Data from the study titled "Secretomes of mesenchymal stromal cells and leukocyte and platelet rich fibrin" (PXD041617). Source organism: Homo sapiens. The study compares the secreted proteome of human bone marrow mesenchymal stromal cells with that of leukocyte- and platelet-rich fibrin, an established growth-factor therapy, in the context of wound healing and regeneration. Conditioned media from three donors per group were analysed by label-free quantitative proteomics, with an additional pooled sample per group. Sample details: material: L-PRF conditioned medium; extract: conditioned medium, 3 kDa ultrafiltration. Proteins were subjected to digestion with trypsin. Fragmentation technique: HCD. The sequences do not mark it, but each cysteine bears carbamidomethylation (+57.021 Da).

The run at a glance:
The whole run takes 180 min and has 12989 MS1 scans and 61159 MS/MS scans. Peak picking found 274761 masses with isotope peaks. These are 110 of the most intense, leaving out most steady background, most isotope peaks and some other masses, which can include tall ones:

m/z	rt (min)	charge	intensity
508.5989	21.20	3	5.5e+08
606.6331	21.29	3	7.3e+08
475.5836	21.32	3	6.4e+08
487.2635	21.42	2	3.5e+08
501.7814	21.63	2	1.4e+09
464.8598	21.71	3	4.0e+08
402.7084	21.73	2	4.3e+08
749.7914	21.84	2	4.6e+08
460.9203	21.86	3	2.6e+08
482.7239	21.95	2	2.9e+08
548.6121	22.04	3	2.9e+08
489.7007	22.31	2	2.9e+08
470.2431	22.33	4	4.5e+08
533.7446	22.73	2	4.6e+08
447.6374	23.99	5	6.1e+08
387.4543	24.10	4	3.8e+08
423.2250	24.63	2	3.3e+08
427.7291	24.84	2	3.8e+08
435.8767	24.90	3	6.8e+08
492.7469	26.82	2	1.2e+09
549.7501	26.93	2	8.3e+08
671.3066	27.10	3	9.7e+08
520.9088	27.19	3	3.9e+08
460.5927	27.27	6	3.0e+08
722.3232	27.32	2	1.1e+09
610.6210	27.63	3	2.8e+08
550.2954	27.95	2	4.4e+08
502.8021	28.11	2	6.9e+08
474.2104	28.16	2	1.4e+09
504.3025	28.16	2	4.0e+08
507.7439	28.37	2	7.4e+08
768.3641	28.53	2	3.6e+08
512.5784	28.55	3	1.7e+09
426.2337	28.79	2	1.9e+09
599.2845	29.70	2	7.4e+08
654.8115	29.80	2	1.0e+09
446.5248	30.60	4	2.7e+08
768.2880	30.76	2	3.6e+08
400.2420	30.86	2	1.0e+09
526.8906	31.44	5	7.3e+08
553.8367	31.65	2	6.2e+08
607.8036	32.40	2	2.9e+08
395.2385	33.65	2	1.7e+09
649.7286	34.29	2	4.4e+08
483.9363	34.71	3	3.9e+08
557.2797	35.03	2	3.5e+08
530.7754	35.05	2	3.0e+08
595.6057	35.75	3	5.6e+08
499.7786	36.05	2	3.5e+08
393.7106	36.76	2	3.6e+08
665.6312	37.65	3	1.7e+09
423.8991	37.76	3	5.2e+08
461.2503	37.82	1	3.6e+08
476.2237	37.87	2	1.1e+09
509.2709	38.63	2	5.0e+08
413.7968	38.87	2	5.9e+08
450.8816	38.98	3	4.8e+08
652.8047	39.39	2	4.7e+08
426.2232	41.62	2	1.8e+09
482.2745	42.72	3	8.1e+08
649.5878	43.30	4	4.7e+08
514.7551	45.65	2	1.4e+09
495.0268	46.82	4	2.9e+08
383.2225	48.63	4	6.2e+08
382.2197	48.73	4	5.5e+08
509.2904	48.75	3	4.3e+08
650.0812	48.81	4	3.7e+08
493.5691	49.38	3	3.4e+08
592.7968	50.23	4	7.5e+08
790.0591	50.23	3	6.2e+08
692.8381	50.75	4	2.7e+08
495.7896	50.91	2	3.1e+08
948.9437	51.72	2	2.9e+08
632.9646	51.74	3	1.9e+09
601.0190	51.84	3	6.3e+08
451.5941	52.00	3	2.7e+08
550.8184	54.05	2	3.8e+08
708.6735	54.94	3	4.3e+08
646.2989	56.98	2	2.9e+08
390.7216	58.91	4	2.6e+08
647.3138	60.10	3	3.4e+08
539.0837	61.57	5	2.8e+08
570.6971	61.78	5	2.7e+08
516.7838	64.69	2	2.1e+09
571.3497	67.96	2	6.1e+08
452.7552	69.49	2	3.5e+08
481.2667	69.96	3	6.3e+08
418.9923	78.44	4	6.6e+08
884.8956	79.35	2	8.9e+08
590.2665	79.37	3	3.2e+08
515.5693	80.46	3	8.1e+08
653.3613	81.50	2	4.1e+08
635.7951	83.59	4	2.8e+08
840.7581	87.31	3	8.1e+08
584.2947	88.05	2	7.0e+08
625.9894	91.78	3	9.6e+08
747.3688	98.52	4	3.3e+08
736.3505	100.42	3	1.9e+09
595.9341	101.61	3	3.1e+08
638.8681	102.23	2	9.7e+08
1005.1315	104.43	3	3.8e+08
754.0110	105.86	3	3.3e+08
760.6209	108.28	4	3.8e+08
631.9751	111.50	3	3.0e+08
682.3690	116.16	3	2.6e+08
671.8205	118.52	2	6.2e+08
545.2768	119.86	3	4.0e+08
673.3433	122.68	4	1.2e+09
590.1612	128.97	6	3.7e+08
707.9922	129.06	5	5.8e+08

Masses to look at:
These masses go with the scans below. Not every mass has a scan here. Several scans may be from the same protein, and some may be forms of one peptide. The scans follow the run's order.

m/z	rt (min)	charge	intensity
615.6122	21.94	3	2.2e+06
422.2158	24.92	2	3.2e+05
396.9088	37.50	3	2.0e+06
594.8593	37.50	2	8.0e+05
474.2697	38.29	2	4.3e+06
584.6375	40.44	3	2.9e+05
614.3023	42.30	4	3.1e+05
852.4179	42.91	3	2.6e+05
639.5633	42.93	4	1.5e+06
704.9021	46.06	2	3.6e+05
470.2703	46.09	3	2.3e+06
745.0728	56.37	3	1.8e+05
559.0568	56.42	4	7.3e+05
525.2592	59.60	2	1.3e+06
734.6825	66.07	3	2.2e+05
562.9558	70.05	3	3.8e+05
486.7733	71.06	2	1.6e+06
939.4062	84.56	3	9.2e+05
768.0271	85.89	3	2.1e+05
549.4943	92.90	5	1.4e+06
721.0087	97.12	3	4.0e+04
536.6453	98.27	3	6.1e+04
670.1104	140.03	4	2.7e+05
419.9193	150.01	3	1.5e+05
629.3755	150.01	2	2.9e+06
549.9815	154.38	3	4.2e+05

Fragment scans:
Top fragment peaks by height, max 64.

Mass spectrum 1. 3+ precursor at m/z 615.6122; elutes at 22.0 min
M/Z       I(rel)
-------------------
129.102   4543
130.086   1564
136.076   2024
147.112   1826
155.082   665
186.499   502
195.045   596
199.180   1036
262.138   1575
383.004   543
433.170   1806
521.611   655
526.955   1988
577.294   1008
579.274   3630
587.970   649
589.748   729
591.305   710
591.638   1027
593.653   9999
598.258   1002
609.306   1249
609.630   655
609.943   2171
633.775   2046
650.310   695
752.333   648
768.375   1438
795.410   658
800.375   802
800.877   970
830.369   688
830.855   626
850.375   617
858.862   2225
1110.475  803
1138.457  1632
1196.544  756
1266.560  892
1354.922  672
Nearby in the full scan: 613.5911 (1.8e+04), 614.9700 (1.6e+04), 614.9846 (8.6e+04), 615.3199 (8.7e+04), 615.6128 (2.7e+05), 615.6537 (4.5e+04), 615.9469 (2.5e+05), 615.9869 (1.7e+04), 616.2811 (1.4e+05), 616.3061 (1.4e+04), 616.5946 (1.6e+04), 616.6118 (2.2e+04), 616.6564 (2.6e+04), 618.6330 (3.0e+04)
Putative peptide: KGSCERDAQYAPGYDK (90%)
Source protein: Complement factor B (CFB, P00751)
Assigned peaks:
147.112: y1
262.138: y2
579.274: y5
650.310: y6
858.862: y15 2+
598.258: b10 2+
633.775: b11 2+
129.102: y1-H2O
130.086: y1-NH3
1110.475: y10-NH3
589.748: b10-NH3 2+
433.170: int. PGYD
136.076: imm. Y

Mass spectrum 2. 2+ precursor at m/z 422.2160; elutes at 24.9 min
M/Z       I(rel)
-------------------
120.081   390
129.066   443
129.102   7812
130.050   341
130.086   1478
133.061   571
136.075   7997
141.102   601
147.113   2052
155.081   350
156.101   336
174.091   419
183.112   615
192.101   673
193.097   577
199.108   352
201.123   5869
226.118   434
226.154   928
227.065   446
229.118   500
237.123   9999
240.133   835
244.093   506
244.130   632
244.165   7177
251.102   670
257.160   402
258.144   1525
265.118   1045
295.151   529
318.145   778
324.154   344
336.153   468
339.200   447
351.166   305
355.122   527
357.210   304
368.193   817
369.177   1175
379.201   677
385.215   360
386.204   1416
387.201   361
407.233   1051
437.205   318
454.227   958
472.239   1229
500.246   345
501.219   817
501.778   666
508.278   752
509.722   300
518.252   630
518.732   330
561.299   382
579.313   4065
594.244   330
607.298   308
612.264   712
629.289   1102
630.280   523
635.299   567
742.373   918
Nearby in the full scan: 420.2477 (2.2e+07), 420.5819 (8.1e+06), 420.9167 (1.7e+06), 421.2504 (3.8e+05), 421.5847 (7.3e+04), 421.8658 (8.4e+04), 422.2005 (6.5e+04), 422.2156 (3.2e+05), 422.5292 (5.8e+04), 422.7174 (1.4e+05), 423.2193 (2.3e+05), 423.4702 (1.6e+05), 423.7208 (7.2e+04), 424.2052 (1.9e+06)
Putative peptide: TYATYPK (99%)
Source protein: Complement factor B (CFB, P00751)
Assigned peaks:
147.113: y1
244.165: y2
407.233: y3
508.278: y4
579.313: y5
742.373: y6
265.118: b2
336.153: b3
437.205: b4
129.102: y1-H2O
130.086: y1-NH3
226.154: y2-H2O
561.299: y5-H2O
318.145: b3-H2O
237.123: a2
136.075: imm. Y

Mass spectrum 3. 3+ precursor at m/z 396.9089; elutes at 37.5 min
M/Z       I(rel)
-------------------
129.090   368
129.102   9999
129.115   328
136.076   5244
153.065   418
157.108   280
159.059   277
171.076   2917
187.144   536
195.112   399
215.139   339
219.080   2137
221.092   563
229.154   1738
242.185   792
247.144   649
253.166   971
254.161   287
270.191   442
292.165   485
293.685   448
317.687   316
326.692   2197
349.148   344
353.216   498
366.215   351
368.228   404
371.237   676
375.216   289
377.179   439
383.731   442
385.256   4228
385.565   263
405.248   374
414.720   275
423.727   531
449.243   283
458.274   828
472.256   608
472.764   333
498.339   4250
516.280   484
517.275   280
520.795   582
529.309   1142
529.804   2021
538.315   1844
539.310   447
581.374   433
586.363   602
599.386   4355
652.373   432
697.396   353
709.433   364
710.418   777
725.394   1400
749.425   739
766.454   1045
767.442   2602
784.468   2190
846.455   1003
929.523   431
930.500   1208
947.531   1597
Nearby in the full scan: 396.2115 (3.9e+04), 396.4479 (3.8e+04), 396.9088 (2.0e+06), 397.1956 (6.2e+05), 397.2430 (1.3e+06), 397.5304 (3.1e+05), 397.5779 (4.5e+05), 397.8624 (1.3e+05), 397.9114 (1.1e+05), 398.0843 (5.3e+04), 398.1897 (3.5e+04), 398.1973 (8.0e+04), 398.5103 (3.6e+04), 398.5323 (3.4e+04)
Putative peptide: LKYGQTIRPI (99%)
Source protein: Complement factor B (CFB, P00751)
Assigned peaks:
229.154: y2
385.256: y3
498.339: y4
599.386: y5
784.468: y7
947.531: y8
538.315: y9 2+
242.185: b2
405.248: b3
529.309: b9 2+
368.228: y3-NH3
581.374: y5-H2O
709.433: y6-H2O
710.418: y6-NH3
766.454: y7-H2O
767.442: y7-NH3
383.731: y7-H2O 2+
929.523: y8-H2O
930.500: y8-NH3
529.804: y9-NH3 2+
520.795: b9-NH3 2+
187.144: int. TI-CO
215.139: int. TI
221.092: int. YG
254.161: int. RP
270.191: int. IR
292.165: int. KY
349.148: int. YGQ
371.237: int. TIR
129.115: imm. R
136.076: imm. Y

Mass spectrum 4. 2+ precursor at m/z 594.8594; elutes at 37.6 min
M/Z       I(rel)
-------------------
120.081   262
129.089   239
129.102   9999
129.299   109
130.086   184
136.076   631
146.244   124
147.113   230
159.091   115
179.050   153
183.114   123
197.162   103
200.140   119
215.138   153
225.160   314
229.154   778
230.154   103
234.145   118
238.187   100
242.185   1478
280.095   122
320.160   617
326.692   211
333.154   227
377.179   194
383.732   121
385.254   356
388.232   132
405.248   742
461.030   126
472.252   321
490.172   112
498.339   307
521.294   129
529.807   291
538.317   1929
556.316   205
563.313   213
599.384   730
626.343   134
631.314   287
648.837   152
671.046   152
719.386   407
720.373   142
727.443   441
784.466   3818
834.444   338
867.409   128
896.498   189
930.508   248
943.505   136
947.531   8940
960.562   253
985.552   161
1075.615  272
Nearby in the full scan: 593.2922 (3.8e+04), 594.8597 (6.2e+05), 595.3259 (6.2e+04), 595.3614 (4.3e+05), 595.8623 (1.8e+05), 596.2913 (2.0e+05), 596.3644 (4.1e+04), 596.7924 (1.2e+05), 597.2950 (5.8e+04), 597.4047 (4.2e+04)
The same neutral mass as scan 3, in a different charge state and at about the same time. Recurring here: that scan's b3, y2, y3, y4, y5, y7, y8 and y9 2+.
Putative peptide: LKYGQTIRPI (99%)
Source protein: Complement factor B (CFB, P00751)
Assigned peaks:
229.154: y2
385.254: y3
498.339: y4
599.384: y5
727.443: y6
784.466: y7
947.531: y8
1075.615: y9
538.317: y9 2+
242.185: b2
405.248: b3
960.562: b8
383.732: y7-H2O 2+
930.508: y8-NH3
529.807: y9-NH3 2+
225.160: b2-NH3
215.138: int. TI
136.076: imm. Y

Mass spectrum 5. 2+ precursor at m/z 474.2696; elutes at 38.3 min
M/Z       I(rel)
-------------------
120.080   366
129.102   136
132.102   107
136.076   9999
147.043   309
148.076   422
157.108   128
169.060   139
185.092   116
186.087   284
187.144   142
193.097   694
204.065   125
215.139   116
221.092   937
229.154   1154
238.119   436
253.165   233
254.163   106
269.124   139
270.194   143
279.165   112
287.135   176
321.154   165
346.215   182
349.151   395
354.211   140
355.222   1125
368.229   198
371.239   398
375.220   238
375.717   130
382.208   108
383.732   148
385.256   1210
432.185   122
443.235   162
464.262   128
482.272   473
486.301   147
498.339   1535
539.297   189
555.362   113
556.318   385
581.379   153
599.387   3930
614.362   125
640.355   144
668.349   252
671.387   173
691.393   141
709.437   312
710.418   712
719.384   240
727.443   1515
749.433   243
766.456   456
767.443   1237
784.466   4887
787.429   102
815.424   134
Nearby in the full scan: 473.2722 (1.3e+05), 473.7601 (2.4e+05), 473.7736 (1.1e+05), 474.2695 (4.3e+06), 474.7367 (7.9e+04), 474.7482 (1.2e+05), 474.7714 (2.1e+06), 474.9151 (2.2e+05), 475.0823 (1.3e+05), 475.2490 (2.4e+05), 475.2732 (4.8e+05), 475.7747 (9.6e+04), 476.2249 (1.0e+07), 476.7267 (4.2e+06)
Relative to scan 4, the neutral mass is about 241.18 Da lighter. The peaks in common include that scan's y2, y3, y4, y5, y6 and y7. Shifted by that mass: that scan's b8 to 719.384 (b6 here).
Putative peptide: YGQTIRPI (99%)
Source protein: Complement factor B (CFB, P00751)
Assigned peaks:
132.102: y1
229.154: y2
385.256: y3
498.339: y4
599.387: y5
727.443: y6
784.466: y7
221.092: b2
349.151: b3
719.384: b6
368.229: y3-NH3
581.379: y5-H2O
709.437: y6-H2O
710.418: y6-NH3
355.222: y6-H2O 2+
766.456: y7-H2O
767.443: y7-NH3
383.732: y7-H2O 2+
432.185: b4-H2O
193.097: a2
321.154: a3
186.087: int. GQ
187.144: int. TI-CO
215.139: int. TI
254.163: int. RP
269.124: int. GQT-H2O
270.194: int. IR
287.135: int. GQT
371.239: int. TIR
136.076: imm. Y

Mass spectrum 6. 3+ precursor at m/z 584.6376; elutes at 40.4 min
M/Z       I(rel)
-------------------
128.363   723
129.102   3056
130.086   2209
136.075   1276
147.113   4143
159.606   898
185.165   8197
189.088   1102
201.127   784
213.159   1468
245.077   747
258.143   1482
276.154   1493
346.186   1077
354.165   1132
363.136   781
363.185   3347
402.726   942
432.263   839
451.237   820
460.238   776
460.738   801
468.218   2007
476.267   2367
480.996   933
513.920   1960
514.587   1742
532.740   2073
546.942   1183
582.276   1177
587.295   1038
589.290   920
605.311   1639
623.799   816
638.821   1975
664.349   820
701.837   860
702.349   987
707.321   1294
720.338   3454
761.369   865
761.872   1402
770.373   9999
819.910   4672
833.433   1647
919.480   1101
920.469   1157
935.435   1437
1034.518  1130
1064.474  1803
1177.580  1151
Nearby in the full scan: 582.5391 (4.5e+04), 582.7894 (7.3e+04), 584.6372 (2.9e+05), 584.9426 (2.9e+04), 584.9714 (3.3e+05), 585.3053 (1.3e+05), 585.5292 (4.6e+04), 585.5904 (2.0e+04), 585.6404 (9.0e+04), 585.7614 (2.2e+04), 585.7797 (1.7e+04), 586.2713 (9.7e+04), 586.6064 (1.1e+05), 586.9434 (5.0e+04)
Putative peptide: IVHRYYSLDELSEK (99%)
Source protein: Serine/threonine-protein phosphatase CPPED1 (CPPED1, Q9BRF8)
Assigned peaks:
147.113: y1
276.154: y2
363.185: y3
476.267: y4
605.311: y5
720.338: y6
833.433: y7
920.469: y8
460.738: y8 2+
623.799: y10 2+
701.837: y11 2+
770.373: y12 2+
513.920: y12 3+
819.910: y13 2+
546.942: y13 3+
213.159: b2
919.480: b7
460.238: b7 2+
638.821: b10 2+
129.102: y1-H2O
130.086: y1-NH3
258.143: y2-H2O
587.295: y5-H2O
761.369: y12-H2O 2+
761.872: y12-NH3 2+
451.237: b7-H2O 2+
185.165: a2
245.077: int. DE
136.075: imm. Y

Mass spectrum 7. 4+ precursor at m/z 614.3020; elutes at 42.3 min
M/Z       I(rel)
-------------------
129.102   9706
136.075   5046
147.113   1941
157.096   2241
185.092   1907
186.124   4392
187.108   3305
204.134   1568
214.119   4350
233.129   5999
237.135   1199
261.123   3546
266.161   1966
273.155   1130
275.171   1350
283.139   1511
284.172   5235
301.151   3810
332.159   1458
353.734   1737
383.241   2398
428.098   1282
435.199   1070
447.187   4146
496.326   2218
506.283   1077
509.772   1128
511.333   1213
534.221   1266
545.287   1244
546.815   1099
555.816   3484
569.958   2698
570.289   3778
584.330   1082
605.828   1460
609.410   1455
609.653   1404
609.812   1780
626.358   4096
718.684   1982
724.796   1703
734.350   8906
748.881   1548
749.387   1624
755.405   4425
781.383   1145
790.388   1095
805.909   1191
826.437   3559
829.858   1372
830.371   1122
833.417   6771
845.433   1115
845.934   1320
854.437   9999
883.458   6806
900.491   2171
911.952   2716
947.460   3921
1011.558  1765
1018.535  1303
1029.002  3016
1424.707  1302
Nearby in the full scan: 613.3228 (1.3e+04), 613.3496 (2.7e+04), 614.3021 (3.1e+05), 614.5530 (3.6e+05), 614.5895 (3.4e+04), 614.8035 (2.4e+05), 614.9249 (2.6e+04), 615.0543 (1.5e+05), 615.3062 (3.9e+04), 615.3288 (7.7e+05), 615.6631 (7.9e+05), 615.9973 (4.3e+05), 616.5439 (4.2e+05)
Putative peptide: GGVSPYADPNTCRGDSGGPLIVHK (99%)
Source protein: Complement factor B (CFB, P00751)
Assigned peaks:
147.113: y1
284.172: y2
383.241: y3
496.326: y4
609.410: y5
353.734: y6 2+
748.881: y14 2+
805.909: y15 2+
854.437: y16 2+
569.958: y16 3+
911.952: y17 2+
947.460: y18 2+
1029.002: y19 2+
718.684: y20 3+
214.119: b3
301.151: b4
129.102: y1-H2O
266.161: y2-H2O
845.433: y16-H2O 2+
283.139: b4-H2O
186.124: a3
273.155: a4
332.159: int. PYA
447.187: int. PYAD
136.075: imm. Y
570.289: y16 3+ iso1
749.387: y14 2+ iso1
845.934: y16-H2O 2+ iso1

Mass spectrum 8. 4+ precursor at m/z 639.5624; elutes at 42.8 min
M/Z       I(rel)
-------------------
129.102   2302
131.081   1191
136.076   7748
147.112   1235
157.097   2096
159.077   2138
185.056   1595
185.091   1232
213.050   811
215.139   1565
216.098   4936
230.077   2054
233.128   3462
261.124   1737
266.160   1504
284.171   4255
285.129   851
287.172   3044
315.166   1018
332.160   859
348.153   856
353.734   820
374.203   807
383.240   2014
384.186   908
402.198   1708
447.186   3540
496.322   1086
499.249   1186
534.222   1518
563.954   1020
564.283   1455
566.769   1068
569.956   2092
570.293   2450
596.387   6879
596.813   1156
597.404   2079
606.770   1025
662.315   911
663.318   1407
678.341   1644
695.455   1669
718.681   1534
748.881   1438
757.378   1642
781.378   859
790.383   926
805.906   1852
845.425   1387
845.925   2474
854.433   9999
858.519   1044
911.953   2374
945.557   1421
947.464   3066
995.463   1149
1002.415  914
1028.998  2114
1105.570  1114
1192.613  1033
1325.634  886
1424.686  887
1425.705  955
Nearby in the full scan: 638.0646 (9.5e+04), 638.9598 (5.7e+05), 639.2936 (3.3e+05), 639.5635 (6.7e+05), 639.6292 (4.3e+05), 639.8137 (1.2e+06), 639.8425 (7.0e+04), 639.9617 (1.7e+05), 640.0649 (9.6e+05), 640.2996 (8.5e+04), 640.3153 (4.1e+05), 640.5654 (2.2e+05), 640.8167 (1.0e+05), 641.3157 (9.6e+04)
Compared with scan 7, the neutral mass is about 101.04 Da heavier. The peaks in common include scan 7's y14 2+, y15 2+, y16 2+, y16 3+, y17 2+, y18 2+, y19 2+ and y20 3+. Shifted by that mass: scan 7's b3 to 315.166 (b4 here), b4 to 402.198 (b5 here).
Putative peptide: TGGVSPYADPNTCRGDSGGPLIVHK (99%)
Source protein: Complement factor B (CFB, P00751)
Assigned peaks:
147.112: y1
284.171: y2
383.240: y3
496.322: y4
353.734: y6 2+
748.881: y14 2+
805.906: y15 2+
854.433: y16 2+
569.956: y16 3+
911.953: y17 2+
947.464: y18 2+
1028.998: y19 2+
718.681: y20 3+
159.077: b2
216.098: b3
315.166: b4
402.198: b5
499.249: b6
662.315: b7
129.102: y1-H2O
266.160: y2-H2O
845.425: y16-H2O 2+
845.925: y16-NH3 2+
384.186: b5-H2O
131.081: a2
287.172: a4
374.203: a5
157.097: int. GV
185.091: int. SP
233.128: int. PY-CO
261.124: int. PY
332.160: int. PYA
348.153: int. SPY
447.186: int. PYAD
136.076: imm. Y
570.293: y16 3+ iso1

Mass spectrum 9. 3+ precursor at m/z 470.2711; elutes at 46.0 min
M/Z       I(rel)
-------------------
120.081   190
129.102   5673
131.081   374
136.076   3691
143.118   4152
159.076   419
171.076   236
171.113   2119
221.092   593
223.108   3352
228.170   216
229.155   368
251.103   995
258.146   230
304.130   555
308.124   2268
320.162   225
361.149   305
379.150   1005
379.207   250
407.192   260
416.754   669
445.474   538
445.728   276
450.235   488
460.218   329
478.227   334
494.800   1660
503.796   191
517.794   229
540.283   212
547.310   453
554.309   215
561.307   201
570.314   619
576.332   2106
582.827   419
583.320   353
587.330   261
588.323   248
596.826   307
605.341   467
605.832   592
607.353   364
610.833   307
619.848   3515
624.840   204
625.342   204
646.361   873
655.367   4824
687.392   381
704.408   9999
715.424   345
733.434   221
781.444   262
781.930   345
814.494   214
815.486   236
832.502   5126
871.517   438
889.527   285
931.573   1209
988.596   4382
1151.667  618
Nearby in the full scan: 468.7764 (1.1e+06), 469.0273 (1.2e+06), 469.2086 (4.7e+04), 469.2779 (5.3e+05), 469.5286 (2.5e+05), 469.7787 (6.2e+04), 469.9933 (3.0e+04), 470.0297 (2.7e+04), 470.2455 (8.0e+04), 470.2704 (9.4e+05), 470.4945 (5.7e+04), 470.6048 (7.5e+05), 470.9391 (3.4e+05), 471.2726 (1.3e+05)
Putative peptide: VASYGVKPRYGLV (99%)
Source protein: Complement factor B (CFB, P00751)
Assigned peaks:
607.353: y5
704.408: y6
832.502: y7
416.754: y7 2+
931.573: y8
988.596: y9
494.800: y9 2+
1151.667: y10
576.332: y10 2+
619.848: y11 2+
655.367: y12 2+
171.113: b2
258.146: b3
478.227: b5
561.307: b10 2+
646.361: b12 2+
815.486: y7-NH3
460.218: b5-H2O
143.118: a2
450.235: a5
131.081: int. AS-CO
159.076: int. AS
221.092: int. YG
223.108: int. SY-CO
228.170: int. VK
251.103: int. SY
308.124: int. SYG
320.162: int. YGV
407.192: int. SYGV
587.330: int. PRYGL
136.076: imm. Y

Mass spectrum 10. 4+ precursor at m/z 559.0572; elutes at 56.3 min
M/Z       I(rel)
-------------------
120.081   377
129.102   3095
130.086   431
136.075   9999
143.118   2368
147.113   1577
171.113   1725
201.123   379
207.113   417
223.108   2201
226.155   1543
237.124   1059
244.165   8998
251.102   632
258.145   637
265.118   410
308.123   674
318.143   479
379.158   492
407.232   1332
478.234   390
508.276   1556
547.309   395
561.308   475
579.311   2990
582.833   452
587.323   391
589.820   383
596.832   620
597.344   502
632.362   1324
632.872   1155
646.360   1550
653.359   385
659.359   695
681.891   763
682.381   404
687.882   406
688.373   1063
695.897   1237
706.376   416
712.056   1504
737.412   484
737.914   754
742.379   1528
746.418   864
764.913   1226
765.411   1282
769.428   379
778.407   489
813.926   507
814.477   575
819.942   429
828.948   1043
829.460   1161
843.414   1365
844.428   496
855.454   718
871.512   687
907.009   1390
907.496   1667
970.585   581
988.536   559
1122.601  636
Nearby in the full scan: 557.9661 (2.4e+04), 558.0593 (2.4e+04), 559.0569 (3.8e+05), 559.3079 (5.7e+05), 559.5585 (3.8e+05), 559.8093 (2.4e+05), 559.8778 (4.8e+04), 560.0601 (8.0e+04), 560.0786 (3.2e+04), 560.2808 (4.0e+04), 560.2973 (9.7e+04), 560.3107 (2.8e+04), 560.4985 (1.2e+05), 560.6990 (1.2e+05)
Against scan 9, the neutral mass is about 824.41 Da heavier. Shared peaks include that scan's b2, b3, b5, b10 2+ and b12 2+. Shifted by that mass, divided by the ion's charge: that scan's y7 2+ to 828.948 (y14 2+ here), y9 2+ to 907.009 (y16 2+ here), y10 2+ to 988.536 (y17 2+ here).
Putative peptide: VASYGVKPRYGLVTYATYPK (99%)
Source protein: Complement factor B (CFB, P00751)
Assigned peaks:
147.113: y1
244.165: y2
407.232: y3
508.276: y4
579.311: y5
742.379: y6
843.414: y7
764.913: y13 2+
828.948: y14 2+
907.009: y16 2+
988.536: y17 2+
659.359: y17 3+
688.373: y18 3+
712.056: y19 3+
171.113: b2
258.145: b3
478.234: b5
561.308: b10 2+
589.820: b11 2+
646.360: b12 2+
695.897: b13 2+
746.418: b14 2+
129.102: y1-H2O
130.086: y1-NH3
226.155: y2-H2O
737.412: b14-H2O 2+
737.914: b14-NH3 2+
143.118: a2
201.123: int. VT
223.108: int. SY-CO
237.124: int. TY-CO
251.102: int. SY
265.118: int. TY
308.123: int. SYG
379.158: int. ASYG
136.075: imm. Y
765.411: y13 2+ iso1

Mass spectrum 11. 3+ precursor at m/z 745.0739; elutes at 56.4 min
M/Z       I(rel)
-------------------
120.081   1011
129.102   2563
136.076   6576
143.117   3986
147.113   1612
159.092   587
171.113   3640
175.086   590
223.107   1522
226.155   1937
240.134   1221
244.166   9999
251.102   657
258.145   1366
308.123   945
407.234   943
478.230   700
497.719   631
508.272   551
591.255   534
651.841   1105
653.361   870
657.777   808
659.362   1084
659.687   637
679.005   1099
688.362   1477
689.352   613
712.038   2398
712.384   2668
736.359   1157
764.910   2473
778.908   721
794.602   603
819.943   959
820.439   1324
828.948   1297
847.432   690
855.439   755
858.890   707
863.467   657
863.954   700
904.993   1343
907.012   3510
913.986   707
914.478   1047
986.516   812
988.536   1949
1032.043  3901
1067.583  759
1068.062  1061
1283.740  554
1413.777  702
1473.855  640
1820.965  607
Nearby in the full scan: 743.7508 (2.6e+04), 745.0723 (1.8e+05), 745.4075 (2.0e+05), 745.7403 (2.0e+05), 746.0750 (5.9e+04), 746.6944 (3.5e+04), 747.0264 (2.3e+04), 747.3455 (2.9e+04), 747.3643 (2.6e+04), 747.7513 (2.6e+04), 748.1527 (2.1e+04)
Same neutral mass as scan 10, in a different charge state and at about the same time. Recurring here: scan 10's y2, y3, y4, y13 2+, y14 2+, y16 2+, y17 2+ and y17 3+.
Putative peptide: VASYGVKPRYGLVTYATYPK (99%)
Source protein: Complement factor B (CFB, P00751)
Assigned peaks:
147.113: y1
244.166: y2
407.234: y3
508.272: y4
764.910: y13 2+
828.948: y14 2+
907.012: y16 2+
988.536: y17 2+
659.362: y17 3+
1032.043: y18 2+
1067.583: y19 2+
171.113: b2
258.145: b3
478.230: b5
863.467: b16 2+
913.986: b17 2+
129.102: y1-H2O
226.155: y2-H2O
1413.777: y12-H2O
819.943: y14-H2O 2+
820.439: y14-NH3 2+
240.134: b3-H2O
688.362: b7-NH3
904.993: b17-H2O 2+
986.516: b18-H2O 2+
143.117: a2
223.107: int. SY-CO
251.102: int. SY
308.123: int. SYG
136.076: imm. Y

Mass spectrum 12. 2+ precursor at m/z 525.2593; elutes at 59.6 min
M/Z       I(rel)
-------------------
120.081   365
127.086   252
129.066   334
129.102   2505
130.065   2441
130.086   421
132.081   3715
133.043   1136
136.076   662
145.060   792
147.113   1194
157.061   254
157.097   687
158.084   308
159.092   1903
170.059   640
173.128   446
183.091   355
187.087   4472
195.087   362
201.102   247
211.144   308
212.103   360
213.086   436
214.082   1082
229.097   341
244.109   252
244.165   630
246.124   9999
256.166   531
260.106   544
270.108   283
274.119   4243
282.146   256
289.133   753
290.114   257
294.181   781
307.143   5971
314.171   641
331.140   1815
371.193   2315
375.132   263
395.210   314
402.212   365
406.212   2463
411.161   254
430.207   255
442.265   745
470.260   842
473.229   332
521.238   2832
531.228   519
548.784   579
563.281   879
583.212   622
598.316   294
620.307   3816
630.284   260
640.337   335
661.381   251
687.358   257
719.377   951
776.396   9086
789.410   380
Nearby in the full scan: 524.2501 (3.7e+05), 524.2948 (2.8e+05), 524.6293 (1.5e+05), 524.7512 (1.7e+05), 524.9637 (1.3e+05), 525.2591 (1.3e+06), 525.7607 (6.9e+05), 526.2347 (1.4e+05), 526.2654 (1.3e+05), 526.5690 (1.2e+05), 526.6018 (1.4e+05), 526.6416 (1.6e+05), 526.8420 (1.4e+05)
Putative peptide: SWGVVDVCK (99%)
Source protein: Complement factor B (CFB, P00751)
Assigned peaks:
147.113: y1
307.143: y2
406.212: y3
521.238: y4
620.307: y5
719.377: y6
776.396: y7
274.119: b2
331.140: b3
430.207: b4
129.102: y1-H2O
130.086: y1-NH3
289.133: y2-H2O
290.114: y2-NH3
473.229: y8-NH3 2+
246.124: a2
402.212: a4
157.097: int. GV
244.109: int. WG
256.166: int. GVV
260.106: int. VC
314.171: int. VVD
371.193: int. GVVD
375.132: int. DVC
133.043: imm. C(cam)
159.092: imm. W

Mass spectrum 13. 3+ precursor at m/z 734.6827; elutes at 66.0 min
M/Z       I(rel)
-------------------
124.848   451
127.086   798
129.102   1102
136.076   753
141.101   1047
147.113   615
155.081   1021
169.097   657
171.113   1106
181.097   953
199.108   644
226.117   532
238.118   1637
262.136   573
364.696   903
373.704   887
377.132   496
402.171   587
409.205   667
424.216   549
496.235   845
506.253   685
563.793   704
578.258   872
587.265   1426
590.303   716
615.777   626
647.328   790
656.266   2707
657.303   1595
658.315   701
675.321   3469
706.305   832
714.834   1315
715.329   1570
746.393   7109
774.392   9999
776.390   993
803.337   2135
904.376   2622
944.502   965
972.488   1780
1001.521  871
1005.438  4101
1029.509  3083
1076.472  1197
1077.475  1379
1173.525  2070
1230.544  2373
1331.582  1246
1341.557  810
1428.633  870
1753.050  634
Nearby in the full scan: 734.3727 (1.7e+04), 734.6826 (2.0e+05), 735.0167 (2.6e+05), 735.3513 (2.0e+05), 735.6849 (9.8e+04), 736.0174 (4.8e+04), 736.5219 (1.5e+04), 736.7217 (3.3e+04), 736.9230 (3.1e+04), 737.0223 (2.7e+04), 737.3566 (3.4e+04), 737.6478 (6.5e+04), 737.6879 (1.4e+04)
Putative peptide: ALRSCSVPTGPATTFCSFDK (99%)
Source protein: Keratin-associated protein 3-1 (KRTAP3-1, Q9BYR8) (or a close relative), a common contaminant
Assigned peaks:
147.113: y1
262.136: y2
409.205: y3
496.235: y4
656.266: y5
803.337: y6
402.171: y6 2+
904.376: y7
1005.438: y8
1076.472: y9
1173.525: y10
587.265: y10 2+
1230.544: y11
615.777: y11 2+
1331.582: y12
1428.633: y13
714.834: y13 2+
675.321: b6
774.392: b7
972.488: b9
1029.509: b10
563.793: b11 2+
129.102: y1-H2O
578.258: y10-H2O 2+
706.305: y13-NH3 2+
657.303: b6-H2O
506.253: b10-H2O 2+
590.303: b12-H2O 2+
647.328: a6
746.393: a7
1001.521: a10
127.086: int. GP-CO
141.101: int. PA-CO
155.081: int. GP
169.097: int. PA
171.113: int. PT-CO
181.097: int. PT-H2O
199.108: int. PT
226.117: int. GPA
424.216: int. PTGPA
715.329: y13 2+ iso1
1077.475: y9 iso1

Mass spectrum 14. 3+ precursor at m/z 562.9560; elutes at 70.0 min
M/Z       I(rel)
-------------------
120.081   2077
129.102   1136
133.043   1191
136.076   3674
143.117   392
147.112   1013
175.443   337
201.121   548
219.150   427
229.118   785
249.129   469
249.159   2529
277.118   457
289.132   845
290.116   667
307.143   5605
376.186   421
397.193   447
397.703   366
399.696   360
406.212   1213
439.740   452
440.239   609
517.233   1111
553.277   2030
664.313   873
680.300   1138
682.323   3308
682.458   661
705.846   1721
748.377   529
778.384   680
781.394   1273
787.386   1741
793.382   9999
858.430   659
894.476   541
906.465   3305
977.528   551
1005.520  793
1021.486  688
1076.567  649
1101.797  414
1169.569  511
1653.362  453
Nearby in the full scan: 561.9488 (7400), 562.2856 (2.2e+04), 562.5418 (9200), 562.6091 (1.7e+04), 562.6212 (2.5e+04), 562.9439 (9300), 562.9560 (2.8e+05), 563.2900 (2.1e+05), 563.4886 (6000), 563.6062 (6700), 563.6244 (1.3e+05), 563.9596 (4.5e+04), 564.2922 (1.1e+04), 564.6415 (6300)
Putative peptide: LYSRTGDIVEFVCK (99%)
Source protein: Complement factor H-related protein 2 (CFHR2, P36980)
Assigned peaks:
147.112: y1
307.143: y2
406.212: y3
553.277: y4
682.323: y5
781.394: y6
894.476: y7
705.846: y12 2+
787.386: y13 2+
793.382: b7
397.193: b7 2+
906.465: b8
1005.520: b9
129.102: y1-H2O
289.132: y2-H2O
290.116: y2-NH3
664.313: y5-H2O
778.384: y13-H2O 2+
249.159: a2
201.121: int. DI-CO
229.118: int. DI
277.118: int. EF
376.186: int. VEF
120.081: imm. F
133.043: imm. C(cam)
136.076: imm. Y

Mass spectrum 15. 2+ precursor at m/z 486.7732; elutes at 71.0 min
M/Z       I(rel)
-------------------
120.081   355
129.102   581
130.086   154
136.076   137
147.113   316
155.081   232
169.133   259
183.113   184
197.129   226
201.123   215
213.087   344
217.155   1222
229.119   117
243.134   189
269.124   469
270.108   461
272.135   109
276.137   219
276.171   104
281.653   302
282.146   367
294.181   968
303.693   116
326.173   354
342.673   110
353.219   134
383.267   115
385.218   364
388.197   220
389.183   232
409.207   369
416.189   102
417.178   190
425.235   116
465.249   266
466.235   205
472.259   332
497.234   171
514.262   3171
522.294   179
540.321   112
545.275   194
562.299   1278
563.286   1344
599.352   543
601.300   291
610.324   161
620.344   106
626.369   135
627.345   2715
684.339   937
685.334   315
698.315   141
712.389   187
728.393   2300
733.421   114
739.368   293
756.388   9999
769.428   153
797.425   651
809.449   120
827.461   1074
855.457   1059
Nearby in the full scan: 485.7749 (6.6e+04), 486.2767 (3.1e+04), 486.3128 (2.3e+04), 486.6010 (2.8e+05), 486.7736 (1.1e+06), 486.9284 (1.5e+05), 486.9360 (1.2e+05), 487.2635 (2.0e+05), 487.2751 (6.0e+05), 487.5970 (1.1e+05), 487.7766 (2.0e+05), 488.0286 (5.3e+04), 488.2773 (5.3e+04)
Putative peptide: RDLEIEVV (99%)
Source protein: Complement factor B (CFB, P00751)
Assigned peaks:
217.155: y2
272.135: b2
385.218: b3
514.262: b4
627.345: b5
756.388: b6
855.457: b7
497.234: b4-NH3
610.324: b5-NH3
739.368: b6-NH3
599.352: a5
728.393: a6
827.461: a7
201.123: int. DL-CO
229.119: int. DL
243.134: int. LE

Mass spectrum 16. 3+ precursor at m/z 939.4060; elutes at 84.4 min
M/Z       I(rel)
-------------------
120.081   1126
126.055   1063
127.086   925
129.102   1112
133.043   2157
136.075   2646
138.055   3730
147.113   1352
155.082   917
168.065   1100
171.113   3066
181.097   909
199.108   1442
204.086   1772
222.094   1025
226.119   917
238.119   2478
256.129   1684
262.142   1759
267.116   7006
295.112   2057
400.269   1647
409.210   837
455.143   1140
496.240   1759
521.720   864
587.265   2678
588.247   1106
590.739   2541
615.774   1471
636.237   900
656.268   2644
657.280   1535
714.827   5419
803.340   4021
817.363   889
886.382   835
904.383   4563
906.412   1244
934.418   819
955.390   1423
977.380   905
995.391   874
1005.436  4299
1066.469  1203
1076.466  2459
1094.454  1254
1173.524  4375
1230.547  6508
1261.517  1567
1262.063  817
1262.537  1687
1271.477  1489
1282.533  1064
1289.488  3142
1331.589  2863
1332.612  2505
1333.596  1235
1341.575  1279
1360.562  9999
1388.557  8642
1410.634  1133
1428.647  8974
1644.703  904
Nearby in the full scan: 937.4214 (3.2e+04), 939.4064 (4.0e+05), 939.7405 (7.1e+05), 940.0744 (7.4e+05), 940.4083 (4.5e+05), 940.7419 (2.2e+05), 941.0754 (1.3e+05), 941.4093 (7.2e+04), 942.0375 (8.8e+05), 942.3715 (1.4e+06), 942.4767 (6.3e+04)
Against scan 13, the neutral mass is about 614.17 Da heavier. The peaks in common include scan 13's y9, y10, y10 2+, y11, y11 2+, y12, y13 and y13 2+. Shifted by that mass: scan 13's b6 to 1289.488 (b10 here), b7 to 1388.557 (b11 here).
Putative peptide: MYCCALRSCSVPTGPATTFCSFDK (99%)
Source protein: Keratin-associated protein 3-1 (KRTAP3-1, Q9BYR8) (or a close relative), a common contaminant
Assigned peaks:
147.113: y1
262.142: y2
409.210: y3
496.240: y4
656.268: y5
803.340: y6
904.383: y7
1005.436: y8
1076.466: y9
1173.524: y10
587.265: y10 2+
1230.547: y11
615.774: y11 2+
1331.589: y12
1428.647: y13
714.827: y13 2+
295.112: b2
455.143: b3
955.390: b7
521.720: b8 2+
1289.488: b10
1388.557: b11
129.102: y1-H2O
886.382: y7-H2O
1410.634: y13-H2O
1271.477: b10-H2O
636.237: b10-H2O 2+
267.116: a2
1360.562: a11
127.086: int. GP-CO
155.082: int. GP
171.113: int. PT-CO
181.097: int. PT-H2O
199.108: int. PT
226.119: int. GPA
238.119: int. PTG-H2O
256.129: int. PTG
120.081: imm. F
133.043: imm. C(cam)
136.075: imm. Y

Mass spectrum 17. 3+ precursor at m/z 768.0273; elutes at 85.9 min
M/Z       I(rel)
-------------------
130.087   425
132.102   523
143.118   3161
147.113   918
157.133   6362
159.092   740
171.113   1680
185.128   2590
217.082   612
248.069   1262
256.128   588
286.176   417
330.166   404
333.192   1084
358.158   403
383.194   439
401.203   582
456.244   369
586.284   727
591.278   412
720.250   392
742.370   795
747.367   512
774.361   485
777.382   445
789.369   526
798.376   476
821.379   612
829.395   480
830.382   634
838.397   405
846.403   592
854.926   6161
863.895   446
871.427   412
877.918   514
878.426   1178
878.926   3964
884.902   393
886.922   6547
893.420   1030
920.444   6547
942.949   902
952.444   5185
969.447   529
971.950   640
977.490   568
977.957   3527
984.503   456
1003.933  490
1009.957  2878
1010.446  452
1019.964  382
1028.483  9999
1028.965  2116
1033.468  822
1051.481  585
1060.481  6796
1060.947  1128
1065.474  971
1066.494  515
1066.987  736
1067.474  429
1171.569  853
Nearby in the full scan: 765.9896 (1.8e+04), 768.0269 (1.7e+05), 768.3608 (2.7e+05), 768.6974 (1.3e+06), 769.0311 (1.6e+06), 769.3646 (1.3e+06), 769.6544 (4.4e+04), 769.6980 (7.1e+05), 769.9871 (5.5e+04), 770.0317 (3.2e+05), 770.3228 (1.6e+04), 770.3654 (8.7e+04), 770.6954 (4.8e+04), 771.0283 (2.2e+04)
Putative peptide: AVSCVEEDIQGHVTSVEEWK (99%)
Source protein: ADAMTS-like protein 1 (ADAMTSL1, Q8N6G6)
Assigned peaks:
147.113: y1
333.192: y2
591.278: y4
777.382: y6
878.426: y7
977.490: y8
1171.569: y10
586.284: y10 2+
893.420: y15 2+
942.949: y16 2+
1066.494: y18 2+
171.113: b2
130.087: y1-NH3
884.902: y15-NH3 2+
143.118: a2
159.092: imm. W
1066.987: y18 2+ iso1

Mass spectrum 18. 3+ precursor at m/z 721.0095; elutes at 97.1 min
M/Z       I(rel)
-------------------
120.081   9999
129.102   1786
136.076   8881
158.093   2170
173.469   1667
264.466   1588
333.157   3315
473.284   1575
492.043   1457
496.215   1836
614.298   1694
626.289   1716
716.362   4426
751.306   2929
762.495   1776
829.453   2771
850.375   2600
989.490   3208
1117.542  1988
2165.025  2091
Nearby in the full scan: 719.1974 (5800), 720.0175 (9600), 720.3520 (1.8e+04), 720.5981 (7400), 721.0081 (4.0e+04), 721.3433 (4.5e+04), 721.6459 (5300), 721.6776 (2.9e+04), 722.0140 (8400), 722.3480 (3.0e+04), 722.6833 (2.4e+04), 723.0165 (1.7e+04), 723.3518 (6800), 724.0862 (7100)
Putative peptide: NAFYIGSYQQCINEAQRV (90%)
Source protein: Coatomer subunit epsilon (COPE, O14579)
Assigned peaks:
473.284: y4
716.362: y6
829.453: y7
989.490: y8
1117.542: y9
333.157: b3
496.215: b4
614.298: y10-H2O 2+
158.093: a2
120.081: imm. F
136.076: imm. Y

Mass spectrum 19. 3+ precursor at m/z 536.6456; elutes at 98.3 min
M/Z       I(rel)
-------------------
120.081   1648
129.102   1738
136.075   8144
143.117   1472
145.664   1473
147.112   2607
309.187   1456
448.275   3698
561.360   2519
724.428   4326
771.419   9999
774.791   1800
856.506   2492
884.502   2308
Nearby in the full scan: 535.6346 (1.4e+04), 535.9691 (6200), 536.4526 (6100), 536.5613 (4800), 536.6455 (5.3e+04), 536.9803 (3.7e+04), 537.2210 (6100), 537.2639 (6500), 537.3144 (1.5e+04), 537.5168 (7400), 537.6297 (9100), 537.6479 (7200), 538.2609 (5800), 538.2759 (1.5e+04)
Putative peptide: LLREAMGIYISTLK (90%)
Source protein: Activator of 90 kDa heat shock protein ATPase homolog 1 (AHSA1, O95433)
Assigned peaks:
147.112: y1
448.275: y4
561.360: y5
724.428: y6
771.419: b7
884.502: b8
129.102: y1-H2O
856.506: a8
136.075: imm. Y

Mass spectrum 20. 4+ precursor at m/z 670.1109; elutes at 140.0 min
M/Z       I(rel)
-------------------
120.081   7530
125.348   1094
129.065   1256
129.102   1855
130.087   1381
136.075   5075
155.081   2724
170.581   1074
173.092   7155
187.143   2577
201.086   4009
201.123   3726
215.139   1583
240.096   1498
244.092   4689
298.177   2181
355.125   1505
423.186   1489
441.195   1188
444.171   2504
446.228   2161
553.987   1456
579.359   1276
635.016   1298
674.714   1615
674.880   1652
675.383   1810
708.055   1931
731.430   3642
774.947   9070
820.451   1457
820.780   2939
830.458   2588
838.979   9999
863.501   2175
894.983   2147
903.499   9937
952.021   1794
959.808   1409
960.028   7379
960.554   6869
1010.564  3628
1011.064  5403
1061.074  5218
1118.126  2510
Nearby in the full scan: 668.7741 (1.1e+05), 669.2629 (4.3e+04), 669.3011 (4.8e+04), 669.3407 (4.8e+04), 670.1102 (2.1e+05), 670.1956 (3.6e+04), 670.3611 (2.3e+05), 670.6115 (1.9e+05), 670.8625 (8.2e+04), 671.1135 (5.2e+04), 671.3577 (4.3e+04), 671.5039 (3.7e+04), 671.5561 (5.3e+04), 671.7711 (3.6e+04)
Putative peptide: AEQDITTLEQSISRLEGQVLRYK (99%)
Source protein: Leucine-rich repeat flightless-interacting protein 2 (LRRFIP2, Q9Y608)
Assigned peaks:
579.359: y4
863.501: y7
674.880: y11 2+
731.430: y12 2+
774.947: y13 2+
838.979: y14 2+
903.499: y15 2+
960.028: y16 2+
1010.564: y17 2+
1061.074: y18 2+
201.086: b2
444.171: b4
129.102: y1-H2O
130.087: y1-NH3
830.458: y14-NH3 2+
894.983: y15-NH3 2+
173.092: a2
187.143: int. IT-CO
201.123: int. SI
215.139: int. IT
244.092: int. QD
136.075: imm. Y
675.383: y11 2+ iso1
1011.064: y17 2+ iso1

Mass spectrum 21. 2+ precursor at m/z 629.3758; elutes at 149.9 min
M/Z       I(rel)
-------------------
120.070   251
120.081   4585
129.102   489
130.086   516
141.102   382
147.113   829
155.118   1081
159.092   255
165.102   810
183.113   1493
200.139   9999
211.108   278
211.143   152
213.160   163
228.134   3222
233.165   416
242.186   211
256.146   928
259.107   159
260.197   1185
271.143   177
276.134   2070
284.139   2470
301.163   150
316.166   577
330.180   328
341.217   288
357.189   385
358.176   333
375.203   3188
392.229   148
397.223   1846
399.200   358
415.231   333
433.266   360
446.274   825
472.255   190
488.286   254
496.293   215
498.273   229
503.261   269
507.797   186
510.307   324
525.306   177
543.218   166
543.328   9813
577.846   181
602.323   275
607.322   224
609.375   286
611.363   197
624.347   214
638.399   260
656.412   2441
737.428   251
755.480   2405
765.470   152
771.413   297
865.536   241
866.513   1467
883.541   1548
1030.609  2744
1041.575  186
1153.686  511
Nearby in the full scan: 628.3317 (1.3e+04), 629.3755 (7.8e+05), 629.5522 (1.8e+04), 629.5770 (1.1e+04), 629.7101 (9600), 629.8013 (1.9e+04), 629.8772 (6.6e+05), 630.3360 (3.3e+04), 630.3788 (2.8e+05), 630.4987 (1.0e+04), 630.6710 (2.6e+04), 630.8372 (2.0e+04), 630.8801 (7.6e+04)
Putative peptide: NLFQVLPWLK (90%)
Source protein: Complement factor B (CFB, P00751)
Assigned peaks:
147.113: y1
260.197: y2
446.274: y3
543.328: y4
656.412: y5
755.480: y6
883.541: y7
1030.609: y8
228.134: b2
375.203: b3
503.261: b4
602.323: b5
129.102: y1-H2O
130.086: y1-NH3
242.186: y2-H2O
866.513: y7-NH3
211.108: b2-NH3
357.189: b3-H2O
358.176: b3-NH3
200.139: a2
211.143: int. LP
213.160: int. VL
256.146: int. PW-CO
276.134: int. FQ
284.139: int. PW
341.217: int. QVL
397.223: int. LPW
488.286: int. LFQV
496.293: int. VLPW
510.307: int. LPWL
120.081: imm. F
159.092: imm. W

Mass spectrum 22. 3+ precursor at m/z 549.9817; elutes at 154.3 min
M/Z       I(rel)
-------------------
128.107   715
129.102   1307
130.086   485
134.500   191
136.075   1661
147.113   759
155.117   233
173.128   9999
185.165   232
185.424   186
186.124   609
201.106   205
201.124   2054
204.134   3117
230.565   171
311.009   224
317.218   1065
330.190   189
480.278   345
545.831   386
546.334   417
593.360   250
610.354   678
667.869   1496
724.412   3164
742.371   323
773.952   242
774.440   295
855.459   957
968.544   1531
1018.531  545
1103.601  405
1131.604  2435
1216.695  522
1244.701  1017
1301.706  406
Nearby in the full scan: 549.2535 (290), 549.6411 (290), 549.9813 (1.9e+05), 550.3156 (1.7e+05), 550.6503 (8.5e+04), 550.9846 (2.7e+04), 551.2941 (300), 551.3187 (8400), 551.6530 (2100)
Putative peptide: TVIDEIRDLLYIGK (99%)
Source protein: Complement factor B (CFB, P00751)
Assigned peaks:
147.113: y1
204.134: y2
317.218: y3
480.278: y4
593.360: y5
545.831: y9 2+
610.354: y10 2+
667.869: y11 2+
724.412: y12 2+
773.952: y13 2+
201.124: b2
129.102: y1-H2O
130.086: y1-NH3
186.124: y2-H2O
173.128: a2
136.075: imm. Y
546.334: y9 2+ iso1

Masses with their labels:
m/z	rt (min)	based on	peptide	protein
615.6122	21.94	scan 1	KGSCERDAQYAPGYDK	CFB
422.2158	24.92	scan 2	TYATYPK	CFB
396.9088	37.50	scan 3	LKYGQTIRPI	CFB
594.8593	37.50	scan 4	LKYGQTIRPI	CFB
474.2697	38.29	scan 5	YGQTIRPI	CFB
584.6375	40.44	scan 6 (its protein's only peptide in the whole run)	IVHRYYSLDELSEK	CPPED1 (rests on one peptide)
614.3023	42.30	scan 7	GGVSPYADPNTCRGDSGGPLIVHK	CFB
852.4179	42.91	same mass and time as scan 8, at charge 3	TGGVSPYADPNTCRGDSGGPLIVHK	CFB
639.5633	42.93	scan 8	TGGVSPYADPNTCRGDSGGPLIVHK	CFB
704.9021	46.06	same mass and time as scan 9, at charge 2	VASYGVKPRYGLV	CFB
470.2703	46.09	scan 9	VASYGVKPRYGLV	CFB
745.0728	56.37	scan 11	VASYGVKPRYGLVTYATYPK	CFB
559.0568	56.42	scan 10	VASYGVKPRYGLVTYATYPK	CFB
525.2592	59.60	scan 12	SWGVVDVCK	CFB
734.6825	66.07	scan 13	ALRSCSVPTGPATTFCSFDK	KRTAP3-1 (or a close relative), a contaminant
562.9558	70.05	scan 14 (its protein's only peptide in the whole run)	LYSRTGDIVEFVCK	CFHR2 (rests on one peptide)
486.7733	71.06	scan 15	RDLEIEVV	CFB
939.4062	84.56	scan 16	MYCCALRSCSVPTGPATTFCSFDK	KRTAP3-1 (or a close relative), a contaminant
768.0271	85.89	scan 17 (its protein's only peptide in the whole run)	AVSCVEEDIQGHVTSVEEWK	ADAMTSL1 (rests on one peptide)
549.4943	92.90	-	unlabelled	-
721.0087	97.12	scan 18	NAFYIGSYQQCINEAQRV	COPE
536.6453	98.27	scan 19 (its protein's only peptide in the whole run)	LLREAMGIYISTLK	AHSA1 (rests on one peptide)
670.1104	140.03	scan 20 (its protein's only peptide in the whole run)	AEQDITTLEQSISRLEGQVLRYK	LRRFIP2 (rests on one peptide)
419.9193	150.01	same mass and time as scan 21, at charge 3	NLFQVLPWLK	CFB
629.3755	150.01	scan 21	NLFQVLPWLK	CFB
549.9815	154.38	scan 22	TVIDEIRDLLYIGK	CFB

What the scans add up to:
- Scans 1, 2, 3, 4, 5, 7, 8, 9, 10, 11, 12, 15, 21 and 22: 12 peptides of Complement factor B (CFB, P00751). These scans cover residues 300-319, 400-413, 546-553, 586-595, 653-668, 683-707, 718-726 and 744-753 of its 764 residues.
- Scans 13 and 16: 2 peptides of Keratin-associated protein 3-1 (KRTAP3-1, Q9BYR8), a common contaminant. These scans cover residues 1-24 of its 98 residues.